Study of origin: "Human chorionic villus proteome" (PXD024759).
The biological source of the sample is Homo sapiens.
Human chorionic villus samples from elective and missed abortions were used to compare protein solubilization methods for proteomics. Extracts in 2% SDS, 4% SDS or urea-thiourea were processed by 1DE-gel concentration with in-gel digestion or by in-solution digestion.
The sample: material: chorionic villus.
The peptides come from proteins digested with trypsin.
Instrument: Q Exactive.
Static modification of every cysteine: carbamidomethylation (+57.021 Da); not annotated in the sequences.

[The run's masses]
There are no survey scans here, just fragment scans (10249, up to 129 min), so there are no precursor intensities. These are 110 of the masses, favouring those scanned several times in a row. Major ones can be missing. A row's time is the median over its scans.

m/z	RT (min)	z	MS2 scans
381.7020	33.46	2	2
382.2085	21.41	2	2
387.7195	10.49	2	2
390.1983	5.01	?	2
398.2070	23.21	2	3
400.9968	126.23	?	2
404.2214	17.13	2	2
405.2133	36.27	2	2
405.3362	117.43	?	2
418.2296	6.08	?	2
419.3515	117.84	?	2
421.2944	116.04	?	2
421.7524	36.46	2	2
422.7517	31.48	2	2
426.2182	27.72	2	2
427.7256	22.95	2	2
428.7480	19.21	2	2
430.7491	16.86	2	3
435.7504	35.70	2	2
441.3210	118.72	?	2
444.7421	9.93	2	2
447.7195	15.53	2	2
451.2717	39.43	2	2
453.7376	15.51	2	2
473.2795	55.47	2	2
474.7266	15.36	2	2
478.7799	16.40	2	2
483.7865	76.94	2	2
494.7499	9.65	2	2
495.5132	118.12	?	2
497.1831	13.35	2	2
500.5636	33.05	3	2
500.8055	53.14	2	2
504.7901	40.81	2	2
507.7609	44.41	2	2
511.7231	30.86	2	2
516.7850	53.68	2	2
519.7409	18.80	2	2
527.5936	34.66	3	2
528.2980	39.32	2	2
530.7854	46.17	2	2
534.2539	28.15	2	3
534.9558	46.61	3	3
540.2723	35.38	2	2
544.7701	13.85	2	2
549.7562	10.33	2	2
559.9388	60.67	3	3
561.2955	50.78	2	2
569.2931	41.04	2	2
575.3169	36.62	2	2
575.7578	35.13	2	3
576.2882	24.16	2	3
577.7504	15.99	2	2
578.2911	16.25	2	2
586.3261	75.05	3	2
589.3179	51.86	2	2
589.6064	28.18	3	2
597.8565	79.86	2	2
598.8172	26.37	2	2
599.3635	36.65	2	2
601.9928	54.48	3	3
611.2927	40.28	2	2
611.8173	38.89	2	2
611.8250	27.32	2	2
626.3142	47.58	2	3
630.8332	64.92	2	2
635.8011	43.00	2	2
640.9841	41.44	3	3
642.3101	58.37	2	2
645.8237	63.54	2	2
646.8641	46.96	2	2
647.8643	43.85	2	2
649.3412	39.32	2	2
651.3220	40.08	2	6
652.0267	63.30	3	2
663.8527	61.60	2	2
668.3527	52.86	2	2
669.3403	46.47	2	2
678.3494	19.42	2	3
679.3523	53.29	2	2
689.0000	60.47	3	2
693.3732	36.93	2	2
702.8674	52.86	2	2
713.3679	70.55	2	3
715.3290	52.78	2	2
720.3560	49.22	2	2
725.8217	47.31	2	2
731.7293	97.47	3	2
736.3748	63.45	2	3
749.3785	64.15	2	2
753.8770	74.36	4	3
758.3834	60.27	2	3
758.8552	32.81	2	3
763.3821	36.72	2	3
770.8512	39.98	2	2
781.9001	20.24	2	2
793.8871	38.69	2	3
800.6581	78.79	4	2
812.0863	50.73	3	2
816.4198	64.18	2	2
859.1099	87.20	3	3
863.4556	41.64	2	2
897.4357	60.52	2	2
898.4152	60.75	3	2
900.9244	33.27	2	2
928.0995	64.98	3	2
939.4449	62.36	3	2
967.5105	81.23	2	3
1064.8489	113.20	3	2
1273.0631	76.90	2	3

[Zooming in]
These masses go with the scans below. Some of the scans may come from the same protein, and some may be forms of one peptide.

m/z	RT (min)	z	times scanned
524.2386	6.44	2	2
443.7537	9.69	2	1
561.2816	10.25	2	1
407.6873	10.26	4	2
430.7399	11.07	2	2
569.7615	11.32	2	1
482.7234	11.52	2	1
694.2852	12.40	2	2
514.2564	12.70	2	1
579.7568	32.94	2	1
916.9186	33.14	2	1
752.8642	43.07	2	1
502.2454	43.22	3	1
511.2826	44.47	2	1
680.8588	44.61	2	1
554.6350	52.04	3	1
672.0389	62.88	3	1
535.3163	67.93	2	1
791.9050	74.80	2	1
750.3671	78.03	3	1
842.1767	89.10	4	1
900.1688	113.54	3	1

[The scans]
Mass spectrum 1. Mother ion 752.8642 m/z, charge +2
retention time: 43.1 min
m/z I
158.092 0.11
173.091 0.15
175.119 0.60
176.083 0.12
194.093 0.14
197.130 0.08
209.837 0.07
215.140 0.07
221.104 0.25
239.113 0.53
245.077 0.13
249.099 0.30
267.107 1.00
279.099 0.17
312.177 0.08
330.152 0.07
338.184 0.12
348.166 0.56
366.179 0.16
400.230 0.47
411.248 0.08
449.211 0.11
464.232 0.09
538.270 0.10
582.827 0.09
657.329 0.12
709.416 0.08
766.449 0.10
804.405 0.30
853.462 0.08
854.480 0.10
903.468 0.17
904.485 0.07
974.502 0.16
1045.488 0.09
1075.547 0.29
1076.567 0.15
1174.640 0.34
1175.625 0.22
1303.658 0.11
Suggested sequence: HEVTAVFAADAM(+15.99)AR - 0.90
From: 2-hydroxyacyl-CoA lyase 2 (ILVBL, A1L0T0)
Fragment matches: b2 = 267.107, y1 = 175.119, b3-H2O = 348.166, a2 = 239.113, y4-CH4SO = 400.230, b2-H2O = 249.099, y8-CH4SO = 804.405, y9-CH4SO = 903.468, b3 = 366.179, int. TA = 173.091, a3 = 338.184, y7-CH4SO = 657.329, y1-NH3 = 158.092, b4-H2O = 449.211, b5 = 538.270, y4 = 464.232

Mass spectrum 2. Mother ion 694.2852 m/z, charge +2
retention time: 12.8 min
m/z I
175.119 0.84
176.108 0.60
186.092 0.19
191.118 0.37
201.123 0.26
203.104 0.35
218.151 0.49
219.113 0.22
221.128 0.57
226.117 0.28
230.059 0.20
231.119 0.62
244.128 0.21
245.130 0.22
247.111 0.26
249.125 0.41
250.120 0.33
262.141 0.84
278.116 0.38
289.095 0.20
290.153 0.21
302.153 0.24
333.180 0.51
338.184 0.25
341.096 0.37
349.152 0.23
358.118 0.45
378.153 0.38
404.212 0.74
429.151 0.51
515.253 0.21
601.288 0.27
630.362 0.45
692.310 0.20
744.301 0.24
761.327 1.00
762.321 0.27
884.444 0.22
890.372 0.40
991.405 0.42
Suggested sequence: not identified

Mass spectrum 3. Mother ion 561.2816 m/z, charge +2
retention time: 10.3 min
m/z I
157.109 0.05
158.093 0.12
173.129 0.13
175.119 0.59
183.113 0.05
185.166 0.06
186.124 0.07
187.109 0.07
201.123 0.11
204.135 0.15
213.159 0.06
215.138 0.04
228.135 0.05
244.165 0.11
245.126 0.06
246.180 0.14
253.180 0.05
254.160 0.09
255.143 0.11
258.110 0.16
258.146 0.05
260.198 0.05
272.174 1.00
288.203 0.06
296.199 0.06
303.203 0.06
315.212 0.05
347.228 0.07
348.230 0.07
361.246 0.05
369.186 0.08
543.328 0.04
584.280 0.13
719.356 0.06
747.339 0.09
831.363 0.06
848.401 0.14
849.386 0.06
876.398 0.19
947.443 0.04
Suggested sequence: RPDNTYEVK - 0.80; else something unlisted - 0.20
From: Calreticulin (CALR, P27797), if the peptide is right
Fragment matches: y2 = 246.180, b5 = 584.280, b6 = 747.339, b2 = 254.160, b3 = 369.186, y8-H2O = 947.443

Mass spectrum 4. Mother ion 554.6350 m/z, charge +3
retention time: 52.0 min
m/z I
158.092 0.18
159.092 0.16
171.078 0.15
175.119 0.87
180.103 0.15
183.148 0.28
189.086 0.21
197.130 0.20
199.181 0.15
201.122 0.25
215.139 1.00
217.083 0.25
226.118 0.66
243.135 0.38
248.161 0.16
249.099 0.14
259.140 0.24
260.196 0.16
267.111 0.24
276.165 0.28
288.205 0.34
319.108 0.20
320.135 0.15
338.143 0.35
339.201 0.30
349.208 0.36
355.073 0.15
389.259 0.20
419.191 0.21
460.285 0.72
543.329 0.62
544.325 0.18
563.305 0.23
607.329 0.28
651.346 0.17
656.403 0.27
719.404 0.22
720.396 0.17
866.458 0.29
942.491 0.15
Suggested sequence: KAPQLTSSELM(+15.99)AITR - 0.90
From: Alpha-fetoprotein (AFP, P02771)
Fragment matches: y1 = 175.119, y4 = 460.285, int. PQL = 339.201, y2 = 276.165, y5 = 607.329, y6-CH4SO = 656.403, y2-NH3 = 259.140, y1-NH3 = 158.092, y6 = 720.396, b9 = 942.491

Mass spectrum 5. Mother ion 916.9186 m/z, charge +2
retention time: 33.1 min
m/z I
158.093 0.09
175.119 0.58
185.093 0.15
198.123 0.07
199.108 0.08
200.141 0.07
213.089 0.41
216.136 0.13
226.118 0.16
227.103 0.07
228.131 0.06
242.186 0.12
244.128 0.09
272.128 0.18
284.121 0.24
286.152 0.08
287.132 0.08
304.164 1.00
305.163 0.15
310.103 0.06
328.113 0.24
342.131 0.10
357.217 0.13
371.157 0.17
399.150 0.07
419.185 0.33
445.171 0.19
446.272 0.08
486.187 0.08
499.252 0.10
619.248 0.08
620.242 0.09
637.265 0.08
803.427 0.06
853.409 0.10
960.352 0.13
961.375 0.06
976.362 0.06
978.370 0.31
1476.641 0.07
Suggested sequence: IKDPDASKPEDW(+31.99)DER - 0.90
From: Calreticulin (CALR, P27797)
Fragment matches: y2 = 304.164, y1 = 175.119, int. DP = 213.089, y3 = 419.185, y7 = 978.370, int. DPD = 328.113, int. PDAS = 371.157, int. DP-CO = 185.093, y7-H2O = 960.352, b3 = 357.217, int. SK = 216.136, b2 = 242.186, int. PED = 342.131, int. PDASK = 499.252, y4-NH3 = 620.242, y1-NH3 = 158.093, y2-NH3 = 287.132, int. PE-CO = 199.108, y4-H2O = 619.248, y2-H2O = 286.152, y4 = 637.265, int. PE = 227.103, int. SK-H2O = 198.123, y12 = 1476.641, int. DPDA = 399.150

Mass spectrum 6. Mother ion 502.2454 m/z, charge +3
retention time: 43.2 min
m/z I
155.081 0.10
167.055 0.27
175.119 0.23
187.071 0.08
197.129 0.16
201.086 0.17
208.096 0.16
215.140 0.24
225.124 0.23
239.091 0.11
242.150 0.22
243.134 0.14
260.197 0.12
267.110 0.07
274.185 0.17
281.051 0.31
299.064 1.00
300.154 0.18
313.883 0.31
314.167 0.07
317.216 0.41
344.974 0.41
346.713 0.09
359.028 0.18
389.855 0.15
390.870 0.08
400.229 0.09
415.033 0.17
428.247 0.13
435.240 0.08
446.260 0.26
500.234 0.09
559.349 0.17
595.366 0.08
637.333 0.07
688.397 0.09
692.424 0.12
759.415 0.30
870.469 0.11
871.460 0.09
Suggested sequence: HEVTAVFAADAM(+15.99)AR - 0.60; else something unlisted - 0.40
From: 2-hydroxyacyl-CoA lyase 2 (ILVBL, A1L0T0), if the peptide is right
Fragment matches: y1 = 175.119, y4-CH4SO = 400.229, b6 = 637.333, b2 = 267.110

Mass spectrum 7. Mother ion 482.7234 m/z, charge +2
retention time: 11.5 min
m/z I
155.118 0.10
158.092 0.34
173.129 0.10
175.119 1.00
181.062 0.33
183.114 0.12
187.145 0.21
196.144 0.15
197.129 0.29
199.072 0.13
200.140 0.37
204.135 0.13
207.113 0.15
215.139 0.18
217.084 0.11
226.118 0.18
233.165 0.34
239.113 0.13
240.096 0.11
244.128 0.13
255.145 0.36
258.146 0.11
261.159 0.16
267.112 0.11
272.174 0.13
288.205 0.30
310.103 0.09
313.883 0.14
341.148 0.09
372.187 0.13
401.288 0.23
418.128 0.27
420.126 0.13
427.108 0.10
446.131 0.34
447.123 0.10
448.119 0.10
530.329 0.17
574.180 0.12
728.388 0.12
Suggested sequence: unknown

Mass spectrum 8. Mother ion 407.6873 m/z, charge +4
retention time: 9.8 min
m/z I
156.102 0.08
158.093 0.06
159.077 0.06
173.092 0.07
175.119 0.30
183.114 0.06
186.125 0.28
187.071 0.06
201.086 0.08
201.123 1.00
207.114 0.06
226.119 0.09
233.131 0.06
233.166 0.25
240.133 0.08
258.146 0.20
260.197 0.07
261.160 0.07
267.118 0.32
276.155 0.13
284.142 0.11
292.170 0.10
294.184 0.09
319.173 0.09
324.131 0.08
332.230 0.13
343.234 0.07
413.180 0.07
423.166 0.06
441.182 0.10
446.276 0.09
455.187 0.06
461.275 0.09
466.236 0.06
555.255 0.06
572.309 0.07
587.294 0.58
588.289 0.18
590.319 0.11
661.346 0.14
Suggested sequence: ADDKETCFAEEGKK - 0.90
From: Albumin (ALB, P02768)
Fragment matches: y6 = 661.346, y3 = 332.230, y5 = 590.319, y4 = 461.275, y5-H2O = 572.309, a2 = 159.077, b2 = 187.071

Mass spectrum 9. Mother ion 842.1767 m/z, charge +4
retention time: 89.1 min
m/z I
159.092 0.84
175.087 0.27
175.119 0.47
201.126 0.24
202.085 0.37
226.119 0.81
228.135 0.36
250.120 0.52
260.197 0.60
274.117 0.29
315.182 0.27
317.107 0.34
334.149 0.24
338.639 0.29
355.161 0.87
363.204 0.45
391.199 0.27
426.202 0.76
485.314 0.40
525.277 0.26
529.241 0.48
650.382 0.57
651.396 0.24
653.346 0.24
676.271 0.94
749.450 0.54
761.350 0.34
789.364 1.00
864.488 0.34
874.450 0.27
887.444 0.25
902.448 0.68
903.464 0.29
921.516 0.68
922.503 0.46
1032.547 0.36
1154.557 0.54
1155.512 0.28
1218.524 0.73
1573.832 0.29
Suggested sequence: NREEM(+15.99)LLNSDIFWKPQEAVQGDVGSFVLK - 0.90
From: 2-hydroxyacyl-CoA lyase 2 (ILVBL, A1L0T0)
Fragment matches: b6 = 789.364, b5 = 676.271, int. PQE = 355.161, imm. W = 159.092, int. PQ = 226.119, b10 = 1218.524, y9 = 921.516, b7 = 902.448, y2 = 260.197, y6 = 650.382, y7 = 749.450, b4 = 529.241, int. LN = 228.135, y10-NH3 = 1032.547, int. NSD = 317.107, y8 = 864.488, y15 = 1573.832, b5++ = 338.639, int. VGSF = 391.199, a7 = 874.450, int. WK = 315.182, y10++ = 525.277

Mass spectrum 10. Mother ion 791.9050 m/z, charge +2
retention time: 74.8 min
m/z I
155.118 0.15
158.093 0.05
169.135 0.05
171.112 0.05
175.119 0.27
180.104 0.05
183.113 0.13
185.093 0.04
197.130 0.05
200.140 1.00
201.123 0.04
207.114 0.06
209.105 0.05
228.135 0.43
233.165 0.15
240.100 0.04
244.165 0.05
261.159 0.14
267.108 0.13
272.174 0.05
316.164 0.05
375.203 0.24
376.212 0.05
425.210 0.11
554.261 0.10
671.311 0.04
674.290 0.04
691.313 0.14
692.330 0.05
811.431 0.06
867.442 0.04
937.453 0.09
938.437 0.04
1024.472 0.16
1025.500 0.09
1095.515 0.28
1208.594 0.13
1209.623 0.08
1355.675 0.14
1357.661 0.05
Suggested sequence: NIFLASFVHEYSR - 0.99
From: Alpha-fetoprotein (AFP, P02771)
Fragment matches: a2 = 200.140, b2 = 228.135, y9 = 1095.515, y1 = 175.119, b3 = 375.203, y8 = 1024.472, int. IF-CO = 233.165, int. IF = 261.159, y5 = 691.313, y11 = 1355.675, y10 = 1208.594, int. HE = 267.108, y3 = 425.210, y4 = 554.261, y7 = 937.453, y1-NH3 = 158.093, y5-NH3 = 674.290

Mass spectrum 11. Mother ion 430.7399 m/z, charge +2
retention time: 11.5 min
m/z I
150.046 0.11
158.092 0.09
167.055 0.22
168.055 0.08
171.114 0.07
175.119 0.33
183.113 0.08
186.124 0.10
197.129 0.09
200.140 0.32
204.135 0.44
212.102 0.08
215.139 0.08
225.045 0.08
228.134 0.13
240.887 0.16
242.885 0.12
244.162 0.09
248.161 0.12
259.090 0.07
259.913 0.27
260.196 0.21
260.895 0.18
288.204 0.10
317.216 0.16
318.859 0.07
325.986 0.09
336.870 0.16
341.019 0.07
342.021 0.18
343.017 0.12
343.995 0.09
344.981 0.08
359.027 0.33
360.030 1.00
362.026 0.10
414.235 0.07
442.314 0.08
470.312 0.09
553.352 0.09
Suggested sequence: EEIQTLK - 0.80; else something unlisted - 0.20
From: Centrosomal P4.1-associated protein (CPAP, Q9HC77), if the peptide is right
Fragment matches: y2 = 260.196, b2 = 259.090

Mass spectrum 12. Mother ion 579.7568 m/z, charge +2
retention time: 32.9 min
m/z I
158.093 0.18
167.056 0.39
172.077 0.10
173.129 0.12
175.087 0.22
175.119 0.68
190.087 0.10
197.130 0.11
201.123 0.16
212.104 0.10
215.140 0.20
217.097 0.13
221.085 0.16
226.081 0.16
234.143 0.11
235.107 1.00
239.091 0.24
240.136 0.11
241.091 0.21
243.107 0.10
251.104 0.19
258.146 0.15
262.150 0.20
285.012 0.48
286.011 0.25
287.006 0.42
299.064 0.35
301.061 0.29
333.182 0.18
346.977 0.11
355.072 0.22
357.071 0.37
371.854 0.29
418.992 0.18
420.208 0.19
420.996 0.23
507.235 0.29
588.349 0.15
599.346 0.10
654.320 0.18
Suggested sequence: DFNQFSSGEK - 0.90
From: Alpha-fetoprotein (AFP, P02771)
Fragment matches: a2 = 235.107, y5 = 507.235, y4 = 420.208, y6 = 654.320, y3 = 333.182, y2-H2O = 258.146

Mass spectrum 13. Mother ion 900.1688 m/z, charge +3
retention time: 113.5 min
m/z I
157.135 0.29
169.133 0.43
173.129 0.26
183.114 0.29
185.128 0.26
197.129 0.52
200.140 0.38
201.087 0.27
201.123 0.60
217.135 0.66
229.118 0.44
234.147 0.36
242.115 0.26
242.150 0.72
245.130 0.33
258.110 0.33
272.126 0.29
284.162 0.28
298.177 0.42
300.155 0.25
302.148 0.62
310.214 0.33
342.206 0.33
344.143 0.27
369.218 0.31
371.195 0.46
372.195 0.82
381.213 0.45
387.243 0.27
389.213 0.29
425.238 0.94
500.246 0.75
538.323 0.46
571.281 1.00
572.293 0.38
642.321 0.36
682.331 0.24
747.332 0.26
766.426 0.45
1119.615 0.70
Suggested sequence: ISTSLPVLDLIDAIQPGSINYDLLK - 0.55; else something unlisted - 0.45
From: Plastin-2 (LCP1, P13796), if the peptide is right
Fragment matches: y10 = 1119.615, b2 = 201.123, b4-H2O = 371.195, b2-H2O = 183.114, b3-H2O = 284.162, a2 = 173.129

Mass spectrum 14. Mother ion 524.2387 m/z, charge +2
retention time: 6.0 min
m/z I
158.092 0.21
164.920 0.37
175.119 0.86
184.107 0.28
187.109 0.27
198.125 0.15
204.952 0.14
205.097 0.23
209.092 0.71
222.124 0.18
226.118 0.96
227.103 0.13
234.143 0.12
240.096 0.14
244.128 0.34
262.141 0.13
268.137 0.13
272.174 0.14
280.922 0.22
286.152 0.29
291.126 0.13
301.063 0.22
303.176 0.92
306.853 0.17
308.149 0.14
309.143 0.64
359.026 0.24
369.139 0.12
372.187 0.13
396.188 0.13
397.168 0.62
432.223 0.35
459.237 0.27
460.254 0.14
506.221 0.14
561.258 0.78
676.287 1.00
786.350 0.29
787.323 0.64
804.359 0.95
Suggested sequence: DKQDEEQR - 0.99
From: Calreticulin (CALR, P27797)
Fragment matches: y5 = 676.287, b2-H2O = 226.118, y6 = 804.359, y2 = 303.176, y1 = 175.119, y4 = 561.258, y6-NH3 = 787.323, y3 = 432.223, b2 = 244.128, y2-NH3 = 286.152, y1-NH3 = 158.092, b3 = 372.187, b2-NH3 = 227.103

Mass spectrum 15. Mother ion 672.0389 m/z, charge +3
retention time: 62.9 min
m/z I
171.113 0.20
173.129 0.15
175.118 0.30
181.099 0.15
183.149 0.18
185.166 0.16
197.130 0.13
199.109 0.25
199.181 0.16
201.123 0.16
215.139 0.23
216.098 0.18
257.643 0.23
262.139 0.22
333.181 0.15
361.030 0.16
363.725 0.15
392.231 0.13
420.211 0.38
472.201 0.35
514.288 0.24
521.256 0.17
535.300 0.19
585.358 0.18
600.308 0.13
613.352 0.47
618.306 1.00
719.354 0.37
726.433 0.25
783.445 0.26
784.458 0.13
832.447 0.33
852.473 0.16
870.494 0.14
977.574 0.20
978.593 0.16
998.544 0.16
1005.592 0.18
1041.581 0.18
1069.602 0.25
Suggested sequence: RPLM(+15.99)VLGSQALLTPTSADK - 0.99
From: 2-hydroxyacyl-CoA lyase 2 (ILVBL, A1L0T0)
Fragment matches: y6 = 618.306, b5 = 613.352, y4 = 420.211, y7 = 719.354, y8 = 832.447, b3-H2O++ = 175.118, b7 = 783.445, b6 = 726.433, b10 = 1069.602, int. TP = 199.109, b4 = 514.288, int. LT = 215.139, b4++ = 257.643, y2 = 262.139, int. LG = 171.113, b10++ = 535.300, a5 = 585.358, b10-CH4SO = 1005.592, int. SQ = 216.098, y5 = 521.256, b9 = 998.544, b8-H2O = 852.473, b6++ = 363.725, y3 = 333.181, int. TP-H2O = 181.099, b8 = 870.494, y6-H2O = 600.308, b7++ = 392.231, int. LT-H2O = 197.130

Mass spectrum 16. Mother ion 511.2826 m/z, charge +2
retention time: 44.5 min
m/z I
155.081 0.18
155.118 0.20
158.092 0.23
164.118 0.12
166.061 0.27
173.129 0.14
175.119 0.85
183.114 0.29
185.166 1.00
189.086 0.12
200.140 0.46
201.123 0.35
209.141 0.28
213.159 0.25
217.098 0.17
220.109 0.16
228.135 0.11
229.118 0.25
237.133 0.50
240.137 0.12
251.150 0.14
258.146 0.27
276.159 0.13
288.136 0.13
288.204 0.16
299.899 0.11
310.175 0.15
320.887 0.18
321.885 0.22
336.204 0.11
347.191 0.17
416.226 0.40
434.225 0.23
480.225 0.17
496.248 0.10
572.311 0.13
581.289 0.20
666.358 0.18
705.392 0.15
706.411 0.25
Suggested sequence: LVEVFSAEK - 0.99
From: Calpain-6 (CAPN6, Q9Y6Q1)
Fragment matches: a2 = 185.166, y2-H2O = 258.146, b2 = 213.159, y4 = 434.225, y5 = 581.289, y3 = 347.191

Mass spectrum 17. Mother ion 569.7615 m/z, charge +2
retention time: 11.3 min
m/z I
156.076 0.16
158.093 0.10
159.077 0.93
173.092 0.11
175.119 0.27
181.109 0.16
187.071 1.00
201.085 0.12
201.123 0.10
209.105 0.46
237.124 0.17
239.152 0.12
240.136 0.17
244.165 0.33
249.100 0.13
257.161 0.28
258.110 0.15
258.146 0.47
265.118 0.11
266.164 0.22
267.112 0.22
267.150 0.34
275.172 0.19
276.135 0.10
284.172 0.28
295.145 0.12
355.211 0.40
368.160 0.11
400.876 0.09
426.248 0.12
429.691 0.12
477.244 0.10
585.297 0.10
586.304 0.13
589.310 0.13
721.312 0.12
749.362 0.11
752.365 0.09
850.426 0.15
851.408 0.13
Suggested sequence: ADAEYYAAHK - 0.99
From: Erlin-1 (ERLIN1, O75477)
Fragment matches: b2 = 187.071, a2 = 159.077, y3 = 355.211, y2-NH3 = 267.150, y2 = 284.172, y2-H2O = 266.164, b3 = 258.110, y5 = 589.310, y4 = 426.248, y6 = 752.365

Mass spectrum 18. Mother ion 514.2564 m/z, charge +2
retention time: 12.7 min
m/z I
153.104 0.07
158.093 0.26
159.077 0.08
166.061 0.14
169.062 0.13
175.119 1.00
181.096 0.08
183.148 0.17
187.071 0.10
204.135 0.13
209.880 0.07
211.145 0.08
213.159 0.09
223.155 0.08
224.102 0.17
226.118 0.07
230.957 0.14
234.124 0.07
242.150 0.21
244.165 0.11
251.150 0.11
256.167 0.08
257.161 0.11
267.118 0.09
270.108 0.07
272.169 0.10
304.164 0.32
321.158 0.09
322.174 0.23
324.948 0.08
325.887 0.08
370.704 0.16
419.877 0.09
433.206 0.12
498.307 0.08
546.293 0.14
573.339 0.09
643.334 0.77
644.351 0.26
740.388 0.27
Suggested sequence: EGTPPIEER - 0.99
From: P antigen family member 4 (PAGE4, O60829)
Fragment matches: y1 = 175.119, y5 = 643.334, y2 = 304.164, y6 = 740.388, y1-NH3 = 158.093, y5++ = 322.174, int. PI-CO = 183.148, y6++ = 370.704, y4 = 546.293, b2-H2O = 169.062, y3 = 433.206, b2 = 187.071, int. PI = 211.145, a2 = 159.077, b3-H2O = 270.108

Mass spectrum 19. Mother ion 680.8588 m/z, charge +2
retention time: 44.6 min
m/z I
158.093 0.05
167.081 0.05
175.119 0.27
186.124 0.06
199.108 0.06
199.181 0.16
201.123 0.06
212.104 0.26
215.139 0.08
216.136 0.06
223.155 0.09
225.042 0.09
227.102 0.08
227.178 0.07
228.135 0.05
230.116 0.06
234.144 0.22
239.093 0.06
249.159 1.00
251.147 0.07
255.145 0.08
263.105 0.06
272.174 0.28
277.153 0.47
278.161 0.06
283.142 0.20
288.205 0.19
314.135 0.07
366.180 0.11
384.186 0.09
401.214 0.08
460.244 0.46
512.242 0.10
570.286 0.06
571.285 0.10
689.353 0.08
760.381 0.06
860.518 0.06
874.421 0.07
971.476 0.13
Suggested sequence: YLIPNATQPESK - 0.99
From: 14-3-3 protein beta/alpha (YWHAB, P31946)
Fragment matches: a2 = 249.159, b2 = 277.153, y4 = 460.244, int. PN = 212.104, y2 = 234.144, y9 = 971.476, int. PNATQ = 512.242, int. PNAT = 384.186, int. PE = 227.102, y8 = 874.421, int. PES = 314.135, y2-H2O = 216.136, y5-H2O = 570.286, int. PE-CO = 199.108, y7 = 760.381

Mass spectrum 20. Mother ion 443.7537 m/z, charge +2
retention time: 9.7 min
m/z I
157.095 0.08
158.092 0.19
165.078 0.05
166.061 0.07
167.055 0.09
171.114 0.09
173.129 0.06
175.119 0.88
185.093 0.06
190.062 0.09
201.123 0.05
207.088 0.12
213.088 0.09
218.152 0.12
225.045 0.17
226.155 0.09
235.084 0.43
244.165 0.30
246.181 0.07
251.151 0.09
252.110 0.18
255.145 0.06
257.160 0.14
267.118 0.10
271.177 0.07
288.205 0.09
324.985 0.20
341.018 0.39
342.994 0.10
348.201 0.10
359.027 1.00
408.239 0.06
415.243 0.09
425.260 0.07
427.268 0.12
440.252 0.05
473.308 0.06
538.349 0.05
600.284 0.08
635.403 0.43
Suggested sequence: NHPLHIR - 0.99
From: 2-hydroxyacyl-CoA lyase 2 (ILVBL, A1L0T0)
Fragment matches: y1 = 175.119, b2-NH3 = 235.084, y5 = 635.403, y1-NH3 = 158.092, b2 = 252.110, int. HPL = 348.201, y2 = 288.205, y2-NH3 = 271.177, y3 = 425.260, y3-NH3 = 408.239, y4 = 538.349

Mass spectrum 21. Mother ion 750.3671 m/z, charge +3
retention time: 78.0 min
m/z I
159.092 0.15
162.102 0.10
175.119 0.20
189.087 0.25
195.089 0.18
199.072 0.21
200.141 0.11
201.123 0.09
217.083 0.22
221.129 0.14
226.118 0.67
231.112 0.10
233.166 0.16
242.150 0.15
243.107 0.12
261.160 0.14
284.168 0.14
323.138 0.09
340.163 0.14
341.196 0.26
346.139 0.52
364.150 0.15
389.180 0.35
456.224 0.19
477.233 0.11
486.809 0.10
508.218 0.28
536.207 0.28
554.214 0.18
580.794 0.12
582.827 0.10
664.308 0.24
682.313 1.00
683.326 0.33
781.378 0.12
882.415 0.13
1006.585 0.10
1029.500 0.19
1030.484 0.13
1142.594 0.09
Suggested sequence: DTFLQNPQYIFTVPEDGHK - 0.99
From: Calpain-6 (CAPN6, Q9Y6Q1)
Fragment matches: y6 = 682.313, int. PQ = 226.118, b3-H2O = 346.139, int. PQY = 389.180, int. PEDGH = 536.207, y3 = 341.196, a2 = 189.087, y6-H2O = 664.308, b2 = 217.083, b2-H2O = 199.072, y9 = 1029.500, y4 = 456.224, int. GH = 195.089, int. FL-CO = 233.166, int. LQ = 242.150, b3 = 364.150, int. FL = 261.160, int. QNP = 340.163, y2 = 284.168, y8 = 882.415, y7 = 781.378, int. QN = 243.107, b4 = 477.233, int. TV = 201.123, y10 = 1142.594

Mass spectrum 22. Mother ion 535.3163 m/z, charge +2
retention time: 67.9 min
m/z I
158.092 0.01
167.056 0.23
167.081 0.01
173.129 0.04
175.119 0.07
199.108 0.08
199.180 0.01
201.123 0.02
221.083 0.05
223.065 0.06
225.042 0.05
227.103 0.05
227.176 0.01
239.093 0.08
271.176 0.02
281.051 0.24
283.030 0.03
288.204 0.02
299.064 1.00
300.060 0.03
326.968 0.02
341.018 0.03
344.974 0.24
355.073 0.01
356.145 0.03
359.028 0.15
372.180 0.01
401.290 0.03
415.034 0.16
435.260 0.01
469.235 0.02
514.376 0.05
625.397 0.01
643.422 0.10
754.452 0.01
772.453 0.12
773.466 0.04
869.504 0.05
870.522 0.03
Suggested sequence: LSPEELLLR - 0.99
From: Plastin-2 (LCP1, P13796) (or a close relative)
Fragment matches: y6 = 772.453, y5 = 643.422, y1 = 175.119, y7 = 869.504, y4 = 514.376, a2 = 173.129, y3 = 401.290, b2 = 201.123, y2-NH3 = 271.176, y2 = 288.204, y7++ = 435.260, y1-NH3 = 158.092, y6-H2O = 754.452, y5-H2O = 625.397

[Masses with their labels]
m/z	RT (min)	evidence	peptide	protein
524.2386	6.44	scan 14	DKQDEEQR	CALR
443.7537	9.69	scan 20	NHPLHIR	ILVBL
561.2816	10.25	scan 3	RPDNTYEVK (uncertain)	CALR, if the peptide is right
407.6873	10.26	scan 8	ADDKETCFAEEGKK	ALB
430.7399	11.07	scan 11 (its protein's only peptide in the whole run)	EEIQTLK (uncertain)	CPAP, if the peptide is right (rests on one peptide)
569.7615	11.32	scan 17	ADAEYYAAHK	ERLIN1
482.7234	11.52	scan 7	unknown	-
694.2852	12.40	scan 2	unknown	-
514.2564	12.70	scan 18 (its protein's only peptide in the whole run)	EGTPPIEER	PAGE4 (rests on one peptide)
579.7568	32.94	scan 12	DFNQFSSGEK	AFP
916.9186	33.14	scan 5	IKDPDASKPEDW(+31.99)DER	CALR
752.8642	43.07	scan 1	HEVTAVFAADAM(+15.99)AR	ILVBL
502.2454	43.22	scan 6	HEVTAVFAADAM(+15.99)AR (uncertain)	ILVBL, if the peptide is right
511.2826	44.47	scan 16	LVEVFSAEK	CAPN6
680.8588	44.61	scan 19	YLIPNATQPESK	YWHAB
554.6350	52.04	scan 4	KAPQLTSSELM(+15.99)AITR	AFP
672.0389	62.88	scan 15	RPLM(+15.99)VLGSQALLTPTSADK	ILVBL
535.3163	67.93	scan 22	LSPEELLLR	LCP1 (or a close relative)
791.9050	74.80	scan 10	NIFLASFVHEYSR	AFP
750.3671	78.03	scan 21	DTFLQNPQYIFTVPEDGHK	CAPN6
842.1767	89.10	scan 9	NREEM(+15.99)LLNSDIFWKPQEAVQGDVGSFVLK	ILVBL
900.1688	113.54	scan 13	ISTSLPVLDLIDAIQPGSINYDLLK (uncertain)	LCP1, if the peptide is right

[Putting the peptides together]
- Scans 1, 9, 15 and 20: 4 peptides of 2-hydroxyacyl-CoA lyase 2 (ILVBL, A1L0T0). These scans cover residues 97-110, 285-303, 328-334 and 376-404 of its 632 residues. Scan 6 may belong here too.
- Scans 4, 10 and 12: 3 peptides of Alpha-fetoprotein (AFP, P02771). These scans cover residues 338-360 and 438-452 of its 609 residues.
- Scans 5 and 14: 2 peptides of Calreticulin (CALR, P27797). These scans cover residues 208-222 and 359-366 of its 417 residues. Scan 3 may belong here too.
- Scans 16 and 21: 2 peptides of Calpain-6 (CAPN6, Q9Y6Q1). These scans cover residues 268-276 and 379-397 of its 641 residues.